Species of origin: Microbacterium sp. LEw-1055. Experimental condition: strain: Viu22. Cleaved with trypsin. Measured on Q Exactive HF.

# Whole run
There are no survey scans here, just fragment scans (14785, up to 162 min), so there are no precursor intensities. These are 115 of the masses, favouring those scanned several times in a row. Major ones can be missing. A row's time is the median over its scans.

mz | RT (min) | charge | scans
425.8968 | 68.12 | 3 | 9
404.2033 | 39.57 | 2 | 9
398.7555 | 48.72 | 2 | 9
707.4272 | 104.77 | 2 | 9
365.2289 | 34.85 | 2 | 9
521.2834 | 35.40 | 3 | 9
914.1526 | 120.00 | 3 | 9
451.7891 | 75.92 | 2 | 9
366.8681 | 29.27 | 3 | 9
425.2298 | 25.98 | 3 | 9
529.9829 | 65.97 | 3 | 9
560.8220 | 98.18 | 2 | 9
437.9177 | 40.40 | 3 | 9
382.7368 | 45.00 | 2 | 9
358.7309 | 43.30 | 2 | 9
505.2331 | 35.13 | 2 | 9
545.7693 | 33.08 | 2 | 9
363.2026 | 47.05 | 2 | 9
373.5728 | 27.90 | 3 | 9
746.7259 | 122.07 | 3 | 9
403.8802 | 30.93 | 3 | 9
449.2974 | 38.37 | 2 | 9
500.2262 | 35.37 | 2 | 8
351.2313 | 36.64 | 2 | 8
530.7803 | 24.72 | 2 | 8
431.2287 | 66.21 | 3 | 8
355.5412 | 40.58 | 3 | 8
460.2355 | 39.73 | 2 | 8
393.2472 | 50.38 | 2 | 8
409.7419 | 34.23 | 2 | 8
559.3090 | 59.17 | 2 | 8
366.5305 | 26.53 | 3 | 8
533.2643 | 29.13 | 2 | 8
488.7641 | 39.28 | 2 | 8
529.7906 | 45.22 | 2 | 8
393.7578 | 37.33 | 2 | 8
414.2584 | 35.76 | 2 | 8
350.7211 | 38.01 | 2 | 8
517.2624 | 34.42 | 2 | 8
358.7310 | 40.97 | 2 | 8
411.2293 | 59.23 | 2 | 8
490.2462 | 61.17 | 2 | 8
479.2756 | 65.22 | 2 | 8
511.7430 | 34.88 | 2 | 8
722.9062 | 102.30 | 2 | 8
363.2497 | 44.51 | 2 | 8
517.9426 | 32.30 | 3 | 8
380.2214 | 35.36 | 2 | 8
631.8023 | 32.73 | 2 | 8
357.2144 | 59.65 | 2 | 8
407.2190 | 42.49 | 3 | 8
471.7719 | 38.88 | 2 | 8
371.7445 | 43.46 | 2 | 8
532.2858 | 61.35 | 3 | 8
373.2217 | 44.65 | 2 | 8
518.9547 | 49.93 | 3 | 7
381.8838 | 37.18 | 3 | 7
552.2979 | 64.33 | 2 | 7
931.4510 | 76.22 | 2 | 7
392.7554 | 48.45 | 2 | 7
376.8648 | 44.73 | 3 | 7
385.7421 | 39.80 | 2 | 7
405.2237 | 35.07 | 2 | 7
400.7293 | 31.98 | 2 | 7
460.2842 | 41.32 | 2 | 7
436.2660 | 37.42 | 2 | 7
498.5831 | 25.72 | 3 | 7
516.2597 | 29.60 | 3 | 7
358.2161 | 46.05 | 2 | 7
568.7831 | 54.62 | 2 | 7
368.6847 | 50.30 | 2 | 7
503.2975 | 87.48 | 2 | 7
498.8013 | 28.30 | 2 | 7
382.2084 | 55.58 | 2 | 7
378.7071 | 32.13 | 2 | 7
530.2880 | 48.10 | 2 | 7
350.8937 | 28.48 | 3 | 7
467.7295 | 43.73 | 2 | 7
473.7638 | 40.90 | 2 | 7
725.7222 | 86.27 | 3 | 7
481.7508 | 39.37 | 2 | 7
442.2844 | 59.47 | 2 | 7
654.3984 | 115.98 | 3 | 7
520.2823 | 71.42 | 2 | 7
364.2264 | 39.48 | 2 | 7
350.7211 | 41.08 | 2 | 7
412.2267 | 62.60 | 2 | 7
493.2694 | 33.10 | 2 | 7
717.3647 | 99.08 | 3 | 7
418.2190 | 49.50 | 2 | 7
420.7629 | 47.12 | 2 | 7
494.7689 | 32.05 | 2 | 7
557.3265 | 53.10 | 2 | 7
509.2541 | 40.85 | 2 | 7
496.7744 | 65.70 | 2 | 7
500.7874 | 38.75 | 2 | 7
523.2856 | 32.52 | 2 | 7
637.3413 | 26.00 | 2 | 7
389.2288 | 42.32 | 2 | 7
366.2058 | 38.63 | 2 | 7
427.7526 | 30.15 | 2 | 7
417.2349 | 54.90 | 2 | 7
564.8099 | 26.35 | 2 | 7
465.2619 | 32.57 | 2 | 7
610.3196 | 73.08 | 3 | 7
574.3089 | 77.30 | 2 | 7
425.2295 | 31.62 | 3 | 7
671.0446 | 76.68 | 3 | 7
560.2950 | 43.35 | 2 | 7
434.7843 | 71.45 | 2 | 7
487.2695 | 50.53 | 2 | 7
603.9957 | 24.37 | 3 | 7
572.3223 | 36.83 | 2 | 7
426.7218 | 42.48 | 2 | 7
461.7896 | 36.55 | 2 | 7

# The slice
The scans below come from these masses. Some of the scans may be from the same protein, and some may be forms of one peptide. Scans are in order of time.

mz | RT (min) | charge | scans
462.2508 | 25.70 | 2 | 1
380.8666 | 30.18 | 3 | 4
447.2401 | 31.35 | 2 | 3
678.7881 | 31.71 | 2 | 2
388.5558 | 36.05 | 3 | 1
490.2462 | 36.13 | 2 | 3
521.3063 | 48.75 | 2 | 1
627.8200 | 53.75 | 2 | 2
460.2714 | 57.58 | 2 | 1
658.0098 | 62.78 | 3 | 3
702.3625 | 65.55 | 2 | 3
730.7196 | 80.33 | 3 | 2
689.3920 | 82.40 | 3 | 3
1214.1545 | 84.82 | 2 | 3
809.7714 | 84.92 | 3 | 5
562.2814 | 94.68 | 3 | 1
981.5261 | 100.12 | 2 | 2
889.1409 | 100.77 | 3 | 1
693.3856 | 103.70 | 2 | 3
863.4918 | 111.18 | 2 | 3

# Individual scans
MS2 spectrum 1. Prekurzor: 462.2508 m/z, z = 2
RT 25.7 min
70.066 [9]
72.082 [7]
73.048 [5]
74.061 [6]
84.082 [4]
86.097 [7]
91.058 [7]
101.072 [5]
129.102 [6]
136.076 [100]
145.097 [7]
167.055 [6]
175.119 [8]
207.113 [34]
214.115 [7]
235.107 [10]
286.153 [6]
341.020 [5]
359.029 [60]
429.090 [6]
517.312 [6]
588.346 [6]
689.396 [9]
Fragment ions: [(175.119, "y1 +R"), (517.312, "y4 +QIT"), (588.346, "y5 +A"), (689.396, "y6 +T"), (235.107, "b2 +YA"), (207.113, "a2"), (74.061, "immonium T"), (86.097, "immonium L/I"), (101.072, "immonium Q"), (136.076, "immonium Y")]
Plausible peptides: {"YATAQITR": 0.99}

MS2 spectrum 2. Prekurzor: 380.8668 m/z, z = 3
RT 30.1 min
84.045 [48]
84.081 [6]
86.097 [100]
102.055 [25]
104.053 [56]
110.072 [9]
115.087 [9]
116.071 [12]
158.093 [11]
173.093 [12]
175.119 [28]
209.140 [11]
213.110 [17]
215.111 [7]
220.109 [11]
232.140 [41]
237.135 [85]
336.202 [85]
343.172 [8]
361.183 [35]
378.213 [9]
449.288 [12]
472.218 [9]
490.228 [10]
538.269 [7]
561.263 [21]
Fragment ions: [(175.119, "y1 +R"), (232.140, "y2 +G"), (361.183, "y3 +E"), (490.228, "y4 +E"), (561.263, "y5 +A"), (237.135, "b2 +VH"), (336.202, "b3 +V"), (449.288, "b4 +I"), (158.093, "y1-NH3"), (215.111, "y2-NH3"), (343.172, "y3-H2O"), (472.218, "y4-H2O"), (209.140, "a2"), (84.045, "immonium E-H2O"), (86.097, "immonium L/I"), (102.055, "immonium E"), (104.053, "immonium M"), (110.072, "immonium H")]
Plausible peptides: {"VHVIMAEEGR": 0.99}

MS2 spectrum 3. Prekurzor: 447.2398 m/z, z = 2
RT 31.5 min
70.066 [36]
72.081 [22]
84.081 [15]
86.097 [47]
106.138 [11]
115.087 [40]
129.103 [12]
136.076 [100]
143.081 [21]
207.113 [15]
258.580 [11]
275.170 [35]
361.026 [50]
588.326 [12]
Fragment ions: [(275.170, "y3 +AGK"), (588.326, "y6 +AEI"), (143.081, "b2 +AA"), (129.103, "y1-H2O"), (115.087, "a2"), (84.081, "immonium K-NH3"), (86.097, "immonium L/I"), (136.076, "immonium Y")]
Plausible peptides: {"AAYAEIAGK": 0.70, "AAYAELAGK": 0.20}
Leucine and isoleucine cannot be told apart here.

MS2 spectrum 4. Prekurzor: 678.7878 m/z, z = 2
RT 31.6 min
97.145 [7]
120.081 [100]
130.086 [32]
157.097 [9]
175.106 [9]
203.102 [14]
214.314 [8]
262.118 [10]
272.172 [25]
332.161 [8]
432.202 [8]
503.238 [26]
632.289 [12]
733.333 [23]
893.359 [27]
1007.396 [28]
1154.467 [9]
Fragment ions: [(272.172, "y2 +PR"), (432.202, "y3 +C[Carbamidomethyl]"), (503.238, "y4 +A"), (632.289, "y5 +E"), (733.333, "y6 +T"), (893.359, "y7 +C[Carbamidomethyl]"), (1007.396, "y8 +N"), (1154.467, "y9 +F"), (203.102, "b2 +TT"), (332.161, "b3-H2O"), (175.106, "a2"), (262.118, "int FN"), (120.081, "immonium F")]
Plausible peptides: {"TTFNC[Carbamidomethyl]TEAC[Carbamidomethyl]PR": 0.99}

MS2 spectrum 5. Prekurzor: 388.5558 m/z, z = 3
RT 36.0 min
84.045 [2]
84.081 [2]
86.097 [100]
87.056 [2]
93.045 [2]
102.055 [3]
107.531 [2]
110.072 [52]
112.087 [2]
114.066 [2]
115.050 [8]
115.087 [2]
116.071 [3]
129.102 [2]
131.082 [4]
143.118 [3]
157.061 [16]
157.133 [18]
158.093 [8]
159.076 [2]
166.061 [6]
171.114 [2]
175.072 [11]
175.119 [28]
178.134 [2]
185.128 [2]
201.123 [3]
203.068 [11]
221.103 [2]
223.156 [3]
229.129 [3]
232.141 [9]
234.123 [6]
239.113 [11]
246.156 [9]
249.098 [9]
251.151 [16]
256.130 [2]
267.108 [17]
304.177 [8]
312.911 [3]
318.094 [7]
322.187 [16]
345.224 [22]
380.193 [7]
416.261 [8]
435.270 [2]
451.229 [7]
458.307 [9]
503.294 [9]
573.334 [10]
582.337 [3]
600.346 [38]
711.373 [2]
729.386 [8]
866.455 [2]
Fragment ions: [(175.119, "y1 +R"), (246.156, "y2 +A"), (345.224, "y3 +V"), (416.261, "y4 +A"), (503.294, "y5 +S"), (600.346, "y6 +P"), (729.386, "y7 +E"), (866.455, "y8 +H"), (185.128, "b2 +LA"), (435.270, "b4 +LH"), (158.093, "y1-NH3"), (229.129, "y2-NH3"), (582.337, "y6-H2O"), (711.373, "y7-H2O"), (157.133, "a2"), (131.082, "int SA-CO"), (143.118, "int AV-CO"), (159.076, "int SA"), (171.114, "int AV"), (223.156, "int LH-CO"), (239.113, "int HE-CO"), (249.098, "int HE-H2O"), (251.151, "int LH"), (256.130, "int PSA"), (267.108, "int HE"), (322.187, "int ALH"), (380.193, "int LHE"), (451.229, "int ALHE"), (84.045, "immonium E-H2O"), (86.097, "immonium L/I"), (102.055, "immonium E"), (110.072, "immonium H"), (112.087, "immonium R-NH3")]
Plausible peptides: {"LALHEPSAVAR": 0.99}

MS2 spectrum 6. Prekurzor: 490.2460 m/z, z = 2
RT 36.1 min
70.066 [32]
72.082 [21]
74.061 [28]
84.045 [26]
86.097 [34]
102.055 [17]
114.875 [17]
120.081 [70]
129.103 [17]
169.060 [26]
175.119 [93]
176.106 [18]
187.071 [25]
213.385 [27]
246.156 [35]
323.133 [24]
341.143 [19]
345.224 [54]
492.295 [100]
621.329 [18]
Fragment ions: [(175.119, "y1 +R"), (246.156, "y2 +A"), (345.224, "y3 +V"), (492.295, "y4 +F"), (621.329, "y5 +E"), (187.071, "b2 +EG"), (169.060, "b2-H2O"), (341.143, "b4-H2O"), (102.055, "a1"), (72.082, "immonium V"), (74.061, "immonium T"), (84.045, "immonium E-H2O"), (120.081, "immonium F")]
Plausible peptides: {"EGATEFVAR": 0.99}

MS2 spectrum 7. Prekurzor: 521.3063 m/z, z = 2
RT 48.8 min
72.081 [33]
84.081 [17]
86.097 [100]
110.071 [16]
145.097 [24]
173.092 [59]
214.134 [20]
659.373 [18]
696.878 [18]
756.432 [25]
Fragment ions: [(659.373, "y7"), (756.432, "y8 +P"), (173.092, "b2 +TA"), (145.097, "a2"), (86.097, "immonium L/I")]
Plausible peptides: {"TALPGTLAAAR": 0.90}

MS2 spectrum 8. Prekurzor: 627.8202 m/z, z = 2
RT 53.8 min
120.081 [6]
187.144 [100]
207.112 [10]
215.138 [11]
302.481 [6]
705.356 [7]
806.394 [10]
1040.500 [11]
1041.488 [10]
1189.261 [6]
Fragment ions: [(705.356, "y7"), (806.394, "y8 +T"), (1040.500, "y10 +SF"), (215.138, "b2 +TI"), (187.144, "a2"), (120.081, "immonium F")]
Plausible peptides: {"TISFTGSTEVGR": 0.90}

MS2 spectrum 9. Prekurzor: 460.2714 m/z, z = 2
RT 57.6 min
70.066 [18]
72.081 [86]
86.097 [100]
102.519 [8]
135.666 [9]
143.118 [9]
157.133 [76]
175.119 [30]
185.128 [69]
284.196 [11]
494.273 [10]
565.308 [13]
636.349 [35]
Fragment ions: [(175.119, "y1 +R"), (494.273, "y4 +FAT"), (565.308, "y5 +A"), (636.349, "y6 +A"), (185.128, "b2 +AL"), (284.196, "b3 +V"), (157.133, "a2"), (72.081, "immonium V"), (86.097, "immonium L/I")]
Plausible peptides: {"ALVAAFATR": 0.99}

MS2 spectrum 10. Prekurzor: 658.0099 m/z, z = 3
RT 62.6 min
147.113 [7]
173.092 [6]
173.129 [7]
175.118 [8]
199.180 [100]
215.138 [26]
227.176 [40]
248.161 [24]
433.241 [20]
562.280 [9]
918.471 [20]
Fragment ions: [(147.113, "y1 +K"), (248.161, "y2 +T"), (433.241, "y4 +GQ"), (562.280, "y5 +E"), (227.176, "b2 +LL"), (199.180, "a2")]
Plausible peptides: {"LLAESIVRFDEHEGQTK": 0.90}

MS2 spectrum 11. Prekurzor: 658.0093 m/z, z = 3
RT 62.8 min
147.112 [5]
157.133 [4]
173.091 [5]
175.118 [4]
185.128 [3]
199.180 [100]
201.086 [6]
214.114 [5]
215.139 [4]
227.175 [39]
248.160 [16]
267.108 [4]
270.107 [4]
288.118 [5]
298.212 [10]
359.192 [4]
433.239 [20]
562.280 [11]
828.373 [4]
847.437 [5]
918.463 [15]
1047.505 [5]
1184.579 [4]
Same precursor as scan 10 and at about the same time. Shared peaks include that scan's b2, y1, y2, y4 and y5.
Fragment ions: [(147.112, "y1 +K"), (248.160, "y2 +T"), (433.239, "y4 +GQ"), (562.280, "y5 +E"), (227.175, "b2 +LL"), (298.212, "b3 +A"), (359.192, "y3-NH3"), (199.180, "a2"), (157.133, "int LA-CO"), (173.091, "int AE-CO"), (185.128, "int LA"), (201.086, "int AE"), (267.108, "int EH"), (270.107, "int AES-H2O"), (288.118, "int AES")]
Plausible peptides: {"LLAESIVRFDEHEGQTK": 0.90}

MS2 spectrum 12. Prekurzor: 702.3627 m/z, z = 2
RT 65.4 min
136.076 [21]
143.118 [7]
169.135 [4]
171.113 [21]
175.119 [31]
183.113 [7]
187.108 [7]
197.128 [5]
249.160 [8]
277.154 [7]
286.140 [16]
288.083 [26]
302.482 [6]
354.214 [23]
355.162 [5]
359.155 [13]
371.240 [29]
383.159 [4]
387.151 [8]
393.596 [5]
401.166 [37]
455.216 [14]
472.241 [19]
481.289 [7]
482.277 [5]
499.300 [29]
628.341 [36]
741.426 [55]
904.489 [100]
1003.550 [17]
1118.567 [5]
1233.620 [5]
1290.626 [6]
Fragment ions: [(175.119, "y1 +R"), (371.240, "y3 +PV"), (499.300, "y4 +Q"), (628.341, "y5 +E"), (741.426, "y6 +L"), (904.489, "y7 +Y"), (1003.550, "y8 +V"), (1233.620, "y10 +DD"), (1290.626, "y11 +G"), (171.113, "b2 +LG"), (286.140, "b3 +D"), (401.166, "b4 +D"), (354.214, "y3-NH3"), (481.289, "y4-H2O"), (482.277, "y4-NH3"), (383.159, "b4-H2O"), (143.118, "a2"), (169.135, "int PV-CO"), (197.128, "int PV"), (249.160, "int YL-CO"), (277.154, "int YL"), (288.083, "int GDD"), (355.162, "int EQP"), (387.151, "int GDDV"), (136.076, "immonium Y")]
Plausible peptides: {"LGDDVYLEQPVR": 0.99}

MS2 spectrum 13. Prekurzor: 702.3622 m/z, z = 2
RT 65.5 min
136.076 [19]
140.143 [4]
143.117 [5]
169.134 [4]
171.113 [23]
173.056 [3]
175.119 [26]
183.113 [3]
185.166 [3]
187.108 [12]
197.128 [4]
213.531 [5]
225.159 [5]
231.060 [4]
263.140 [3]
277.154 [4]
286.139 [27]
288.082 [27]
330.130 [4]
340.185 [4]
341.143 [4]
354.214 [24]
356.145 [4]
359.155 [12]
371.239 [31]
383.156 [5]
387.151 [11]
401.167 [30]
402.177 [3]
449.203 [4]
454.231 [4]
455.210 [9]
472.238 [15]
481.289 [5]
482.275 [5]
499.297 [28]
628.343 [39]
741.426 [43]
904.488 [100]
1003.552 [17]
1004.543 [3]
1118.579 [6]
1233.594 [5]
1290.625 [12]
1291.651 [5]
The same precursor as scan 12 and at about the same time. Recurring here: scan 12's y3, y4, y5, y6, y7, y8, y10 and y11.
Fragment ions: [(175.119, "y1 +R"), (371.239, "y3 +PV"), (499.297, "y4 +Q"), (628.343, "y5 +E"), (741.426, "y6 +L"), (904.488, "y7 +Y"), (1003.552, "y8 +V"), (1118.579, "y9 +D"), (1233.594, "y10 +D"), (1290.625, "y11 +G"), (171.113, "b2 +LG"), (286.139, "b3 +D"), (401.167, "b4 +D"), (354.214, "y3-NH3"), (481.289, "y4-H2O"), (482.275, "y4-NH3"), (383.156, "b4-H2O"), (143.117, "a2"), (169.134, "int PV-CO"), (173.056, "int GD"), (197.128, "int PV"), (231.060, "int DD"), (263.140, "int VY"), (277.154, "int YL"), (288.082, "int GDD"), (330.130, "int DDV"), (387.151, "int GDDV"), (454.231, "int EQPV"), (136.076, "immonium Y")]
Plausible peptides: {"LGDDVYLEQPVR": 0.99}

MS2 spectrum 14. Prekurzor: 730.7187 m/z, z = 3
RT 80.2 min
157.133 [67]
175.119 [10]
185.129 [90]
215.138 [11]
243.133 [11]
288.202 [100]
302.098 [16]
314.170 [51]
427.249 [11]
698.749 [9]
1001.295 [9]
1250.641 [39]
Fragment ions: [(175.119, "y1 +R"), (288.202, "y2 +L"), (1250.641, "y11"), (185.129, "b2 +AL"), (314.170, "b3 +E"), (427.249, "b4 +I"), (157.133, "a2"), (215.138, "int LE-CO"), (243.133, "int LE"), (302.098, "int GDE")]
Plausible peptides: {"ALEILGDEVPDHLKEAGDLR": 0.90}

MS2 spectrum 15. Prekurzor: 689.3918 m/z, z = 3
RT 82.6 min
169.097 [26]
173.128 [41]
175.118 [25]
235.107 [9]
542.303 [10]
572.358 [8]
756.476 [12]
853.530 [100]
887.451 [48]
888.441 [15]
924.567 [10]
Fragment ions: [(175.118, "y1 +R"), (572.358, "y5"), (756.476, "y7 +AL"), (853.530, "y8 +P"), (924.567, "y9 +A"), (887.451, "b9"), (169.097, "int AP")]
Plausible peptides: {"SATKIDAEAIAAAPALQVVAR": 0.90}

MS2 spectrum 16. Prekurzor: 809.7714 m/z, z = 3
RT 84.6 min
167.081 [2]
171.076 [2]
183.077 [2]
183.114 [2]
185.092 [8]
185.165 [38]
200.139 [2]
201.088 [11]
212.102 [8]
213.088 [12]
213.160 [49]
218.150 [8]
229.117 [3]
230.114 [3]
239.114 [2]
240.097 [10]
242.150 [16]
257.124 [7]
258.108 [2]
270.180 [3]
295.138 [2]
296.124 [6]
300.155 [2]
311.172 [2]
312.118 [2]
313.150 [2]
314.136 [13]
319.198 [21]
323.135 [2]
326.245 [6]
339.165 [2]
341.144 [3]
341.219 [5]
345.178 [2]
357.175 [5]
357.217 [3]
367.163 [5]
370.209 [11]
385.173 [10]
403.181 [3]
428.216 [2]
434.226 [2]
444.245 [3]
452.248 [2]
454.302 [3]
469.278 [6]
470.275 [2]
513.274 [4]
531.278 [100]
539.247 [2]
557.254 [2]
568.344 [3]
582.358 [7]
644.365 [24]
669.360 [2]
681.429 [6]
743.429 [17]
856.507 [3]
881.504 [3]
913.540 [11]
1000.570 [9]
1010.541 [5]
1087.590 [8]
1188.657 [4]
Fragment ions: [(218.150, "y2 +AK"), (319.198, "y3 +T"), (434.226, "y4 +D"), (531.278, "y5 +P"), (644.365, "y6 +I"), (743.429, "y7 +V"), (856.507, "y8 +L"), (913.540, "y9 +G"), (1000.570, "y10 +S"), (1087.590, "y11 +S"), (1188.657, "y12 +T"), (213.160, "b2 +IV"), (326.245, "b3 +I"), (454.302, "b4 +Q"), (582.358, "b5 +Q"), (681.429, "b6 +V"), (881.504, "b8 +EA"), (1010.541, "b9 +E"), (200.139, "y2-H2O"), (513.274, "y5-H2O"), (185.165, "a2"), (183.077, "int EA-H2O"), (185.092, "int PD-CO"), (201.088, "int EA"), (212.102, "int QT-H2O"), (213.088, "int PD"), (229.117, "int VE"), (230.114, "int QT"), (240.097, "int EQ-H2O"), (242.150, "int IQ"), (257.124, "int QQ"), (258.108, "int EQ"), (270.180, "int GLV"), (296.124, "int PDT-H2O"), (300.155, "int VEA"), (314.136, "int PDT"), (339.165, "int QVE-H2O"), (341.219, "int VIQ"), (345.178, "int SSGL"), (357.175, "int QVE"), (370.209, "int IQQ"), (385.173, "int PDTA"), (428.216, "int QVEA"), (469.278, "int VIQQ")]
Plausible peptides: {"IVIQQVEAEQTTSSGLVIPDTAK": 0.99}

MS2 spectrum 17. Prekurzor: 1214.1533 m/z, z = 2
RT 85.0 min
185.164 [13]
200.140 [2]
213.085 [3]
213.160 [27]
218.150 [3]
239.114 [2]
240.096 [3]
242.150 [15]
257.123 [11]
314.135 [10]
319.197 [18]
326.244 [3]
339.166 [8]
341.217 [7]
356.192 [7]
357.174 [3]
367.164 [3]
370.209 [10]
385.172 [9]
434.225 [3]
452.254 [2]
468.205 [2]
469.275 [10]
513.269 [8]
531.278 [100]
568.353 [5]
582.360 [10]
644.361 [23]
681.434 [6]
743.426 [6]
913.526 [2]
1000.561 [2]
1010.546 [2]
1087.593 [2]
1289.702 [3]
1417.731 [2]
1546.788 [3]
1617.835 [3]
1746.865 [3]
Same neutral mass as scan 16, in a different charge state and at about the same time. Shared peaks include scan 16's y3, y4, y5, y6, y7, y9, y10 and y11.
Fragment ions: [(218.150, "y2 +AK"), (319.197, "y3 +T"), (434.225, "y4 +D"), (531.278, "y5 +P"), (644.361, "y6 +I"), (743.426, "y7 +V"), (913.526, "y9 +GL"), (1000.561, "y10 +S"), (1087.593, "y11 +S"), (1289.702, "y13 +TT"), (1417.731, "y14 +Q"), (1546.788, "y15 +E"), (1617.835, "y16 +A"), (1746.865, "y17 +E"), (213.160, "b2 +IV"), (326.244, "b3 +I"), (582.360, "b5 +QQ"), (681.434, "b6 +V"), (1010.546, "b9 +EAE"), (200.140, "y2-H2O"), (513.269, "y5-H2O"), (185.164, "a2"), (213.085, "int PD"), (242.150, "int IQ"), (257.123, "int QQ"), (314.135, "int PDT"), (339.166, "int QVE-H2O"), (341.217, "int VIQ"), (356.192, "int QQV"), (357.174, "int QVE"), (370.209, "int IQQ"), (385.172, "int PDTA"), (469.275, "int VIQQ")]
Plausible peptides: {"IVIQQVEAEQTTSSGLVIPDTAK": 0.99}

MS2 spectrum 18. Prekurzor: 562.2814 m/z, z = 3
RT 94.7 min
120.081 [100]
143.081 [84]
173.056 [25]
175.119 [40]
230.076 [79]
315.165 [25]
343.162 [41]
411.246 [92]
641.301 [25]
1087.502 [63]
Fragment ions: [(175.119, "y1 +R"), (411.246, "y3 +HV"), (641.301, "y5 +DD"), (143.081, "b2 +AA"), (173.056, "int DG"), (230.076, "int DGG"), (343.162, "int DGGL"), (120.081, "immonium F")]
Plausible peptides: {"AADGGLIAEFVDDHVR": 0.90}

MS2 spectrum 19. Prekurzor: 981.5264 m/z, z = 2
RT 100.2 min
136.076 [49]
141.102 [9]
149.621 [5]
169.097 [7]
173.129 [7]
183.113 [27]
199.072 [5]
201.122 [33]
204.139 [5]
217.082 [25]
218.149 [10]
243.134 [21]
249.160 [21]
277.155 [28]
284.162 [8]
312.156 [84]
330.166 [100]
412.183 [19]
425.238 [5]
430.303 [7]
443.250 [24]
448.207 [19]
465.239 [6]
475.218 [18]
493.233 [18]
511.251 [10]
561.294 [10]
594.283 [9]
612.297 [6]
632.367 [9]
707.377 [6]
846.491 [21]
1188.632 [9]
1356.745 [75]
Fragment ions: [(218.149, "y2 +AK"), (430.303, "y4 +LV"), (632.367, "y6 +SD"), (846.491, "y8 +TI"), (1356.745, "y14"), (201.122, "b2 +LS"), (330.166, "b3 +E"), (443.250, "b4 +L"), (183.113, "b2-H2O"), (312.156, "b3-H2O"), (425.238, "b4-H2O"), (173.129, "a2"), (141.102, "int PA-CO"), (169.097, "int PA"), (199.072, "int SE-H2O"), (217.082, "int SE"), (243.134, "int EL"), (249.160, "int LY-CO"), (277.155, "int LY"), (412.183, "int PAGGE"), (511.251, "int PAGGEV"), (136.076, "immonium Y")]
Plausible peptides: {"LSELYPAGGEVTISDLVAK": 0.99}

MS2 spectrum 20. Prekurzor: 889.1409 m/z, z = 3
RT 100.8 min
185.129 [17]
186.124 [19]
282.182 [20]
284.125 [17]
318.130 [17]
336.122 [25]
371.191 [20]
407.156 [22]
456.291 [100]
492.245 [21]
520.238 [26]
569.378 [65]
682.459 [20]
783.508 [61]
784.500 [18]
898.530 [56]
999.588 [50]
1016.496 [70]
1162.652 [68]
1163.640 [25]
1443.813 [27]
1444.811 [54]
Fragment ions: [(456.291, "y4"), (569.378, "y5 +L"), (682.459, "y6 +L"), (783.508, "y7 +T"), (898.530, "y8 +D"), (999.588, "y9 +T"), (1162.652, "y10 +Y"), (1443.813, "y13 +PAL"), (185.129, "b2 +IA"), (520.238, "b5 +DGY"), (492.245, "a5"), (186.124, "int GK"), (282.182, "int PAL"), (284.125, "int DPA"), (318.130, "int TDT"), (407.156, "int ADGY")]
Plausible peptides: {"IADGYITTSGKDPALYTDTLLPALR": 0.90}

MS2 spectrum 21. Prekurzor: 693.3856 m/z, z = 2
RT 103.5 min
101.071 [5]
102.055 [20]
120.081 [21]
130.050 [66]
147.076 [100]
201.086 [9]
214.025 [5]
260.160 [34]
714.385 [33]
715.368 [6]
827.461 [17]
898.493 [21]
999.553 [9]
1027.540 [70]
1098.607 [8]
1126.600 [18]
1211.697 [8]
Fragment ions: [(147.076, "y1 +Q"), (260.160, "y2 +L"), (714.385, "b6"), (827.461, "b7 +I"), (898.493, "b8 +A"), (1027.540, "b9 +E"), (1126.600, "b10 +V"), (130.050, "y1-NH3"), (1098.607, "a10"), (201.086, "int AE"), (101.071, "immonium Q"), (102.055, "immonium E")]
Plausible peptides: {"RIELSDIAEVLQ": 0.99}

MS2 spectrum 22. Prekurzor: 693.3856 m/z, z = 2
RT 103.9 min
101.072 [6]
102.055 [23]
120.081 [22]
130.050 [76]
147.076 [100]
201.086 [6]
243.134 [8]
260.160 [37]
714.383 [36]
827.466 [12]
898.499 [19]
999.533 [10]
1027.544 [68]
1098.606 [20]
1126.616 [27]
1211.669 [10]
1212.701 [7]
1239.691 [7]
The same precursor as scan 21 and at about the same time. Recurring here: scan 21's b6, b7, b8, b9, b10, y1 and y2.
Fragment ions: [(147.076, "y1 +Q"), (260.160, "y2 +L"), (714.383, "b6"), (827.466, "b7 +I"), (898.499, "b8 +A"), (1027.544, "b9 +E"), (1126.616, "b10 +V"), (1239.691, "b11 +L"), (130.050, "y1-NH3"), (243.134, "y2-NH3"), (1211.669, "y11-H2O"), (201.086, "int AE"), (101.072, "immonium Q"), (102.055, "immonium E")]
Plausible peptides: {"RIELSDIAEVLQ": 0.99}

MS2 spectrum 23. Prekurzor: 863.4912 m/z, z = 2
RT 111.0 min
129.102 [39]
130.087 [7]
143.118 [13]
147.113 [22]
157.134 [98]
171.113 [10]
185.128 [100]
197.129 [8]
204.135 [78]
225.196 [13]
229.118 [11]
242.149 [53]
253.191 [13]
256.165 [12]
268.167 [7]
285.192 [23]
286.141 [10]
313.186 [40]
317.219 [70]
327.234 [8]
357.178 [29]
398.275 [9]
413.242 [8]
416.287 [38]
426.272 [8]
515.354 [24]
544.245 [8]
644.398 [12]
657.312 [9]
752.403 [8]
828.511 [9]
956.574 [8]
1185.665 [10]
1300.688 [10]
Fragment ions: [(147.113, "y1 +K"), (204.135, "y2 +G"), (317.219, "y3 +L"), (416.287, "y4 +V"), (515.354, "y5 +V"), (644.398, "y6 +E"), (828.511, "y8 +AL"), (956.574, "y9 +Q"), (185.128, "b2 +AL"), (256.165, "b3 +A"), (313.186, "b4 +G"), (426.272, "b5 +L"), (129.102, "y1-H2O"), (130.087, "y1-NH3"), (398.275, "y4-H2O"), (752.403, "b8-H2O"), (157.134, "a2"), (285.192, "a4"), (143.118, "int GL-CO"), (171.113, "int GL"), (229.118, "int LD"), (242.149, "int LAG"), (286.141, "int GLD"), (357.178, "int AGLD"), (413.242, "int ALEV")]
Plausible peptides: {"ALAGLDTQQALEVVLGK": 0.99}

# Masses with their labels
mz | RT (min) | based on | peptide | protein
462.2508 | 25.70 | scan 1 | YATAQITR | -
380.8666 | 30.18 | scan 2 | VHVIMAEEGR | -
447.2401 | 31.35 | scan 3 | AAYAEIAGK (I or L uncertain) | valS
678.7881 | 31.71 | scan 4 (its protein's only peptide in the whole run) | TTFNC[Carbamidomethyl]TEAC[Carbamidomethyl]PR | Fumarate reductase iron-sulfur subunit (A0A4Y3QGP9) (rests on one peptide)
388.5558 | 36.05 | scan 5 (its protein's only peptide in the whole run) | LALHEPSAVAR | Transcriptional regulator (A0A2T7WJF8) (rests on one peptide)
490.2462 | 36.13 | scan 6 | EGATEFVAR | -
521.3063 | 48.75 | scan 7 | TALPGTLAAAR | -
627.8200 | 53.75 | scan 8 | TISFTGSTEVGR | -
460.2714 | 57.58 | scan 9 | ALVAAFATR | -
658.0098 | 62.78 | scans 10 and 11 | LLAESIVRFDEHEGQTK | -
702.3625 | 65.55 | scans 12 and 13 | LGDDVYLEQPVR | -
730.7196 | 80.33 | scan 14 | ALEILGDEVPDHLKEAGDLR | -
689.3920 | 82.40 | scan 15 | SATKIDAEAIAAAPALQVVAR | -
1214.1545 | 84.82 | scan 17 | IVIQQVEAEQTTSSGLVIPDTAK | -
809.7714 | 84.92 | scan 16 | IVIQQVEAEQTTSSGLVIPDTAK | -
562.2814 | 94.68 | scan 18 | AADGGLIAEFVDDHVR | -
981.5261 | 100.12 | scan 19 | LSELYPAGGEVTISDLVAK | -
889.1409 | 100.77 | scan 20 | IADGYITTSGKDPALYTDTLLPALR | -
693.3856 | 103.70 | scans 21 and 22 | RIELSDIAEVLQ | -
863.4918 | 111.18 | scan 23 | ALAGLDTQQALEVVLGK | -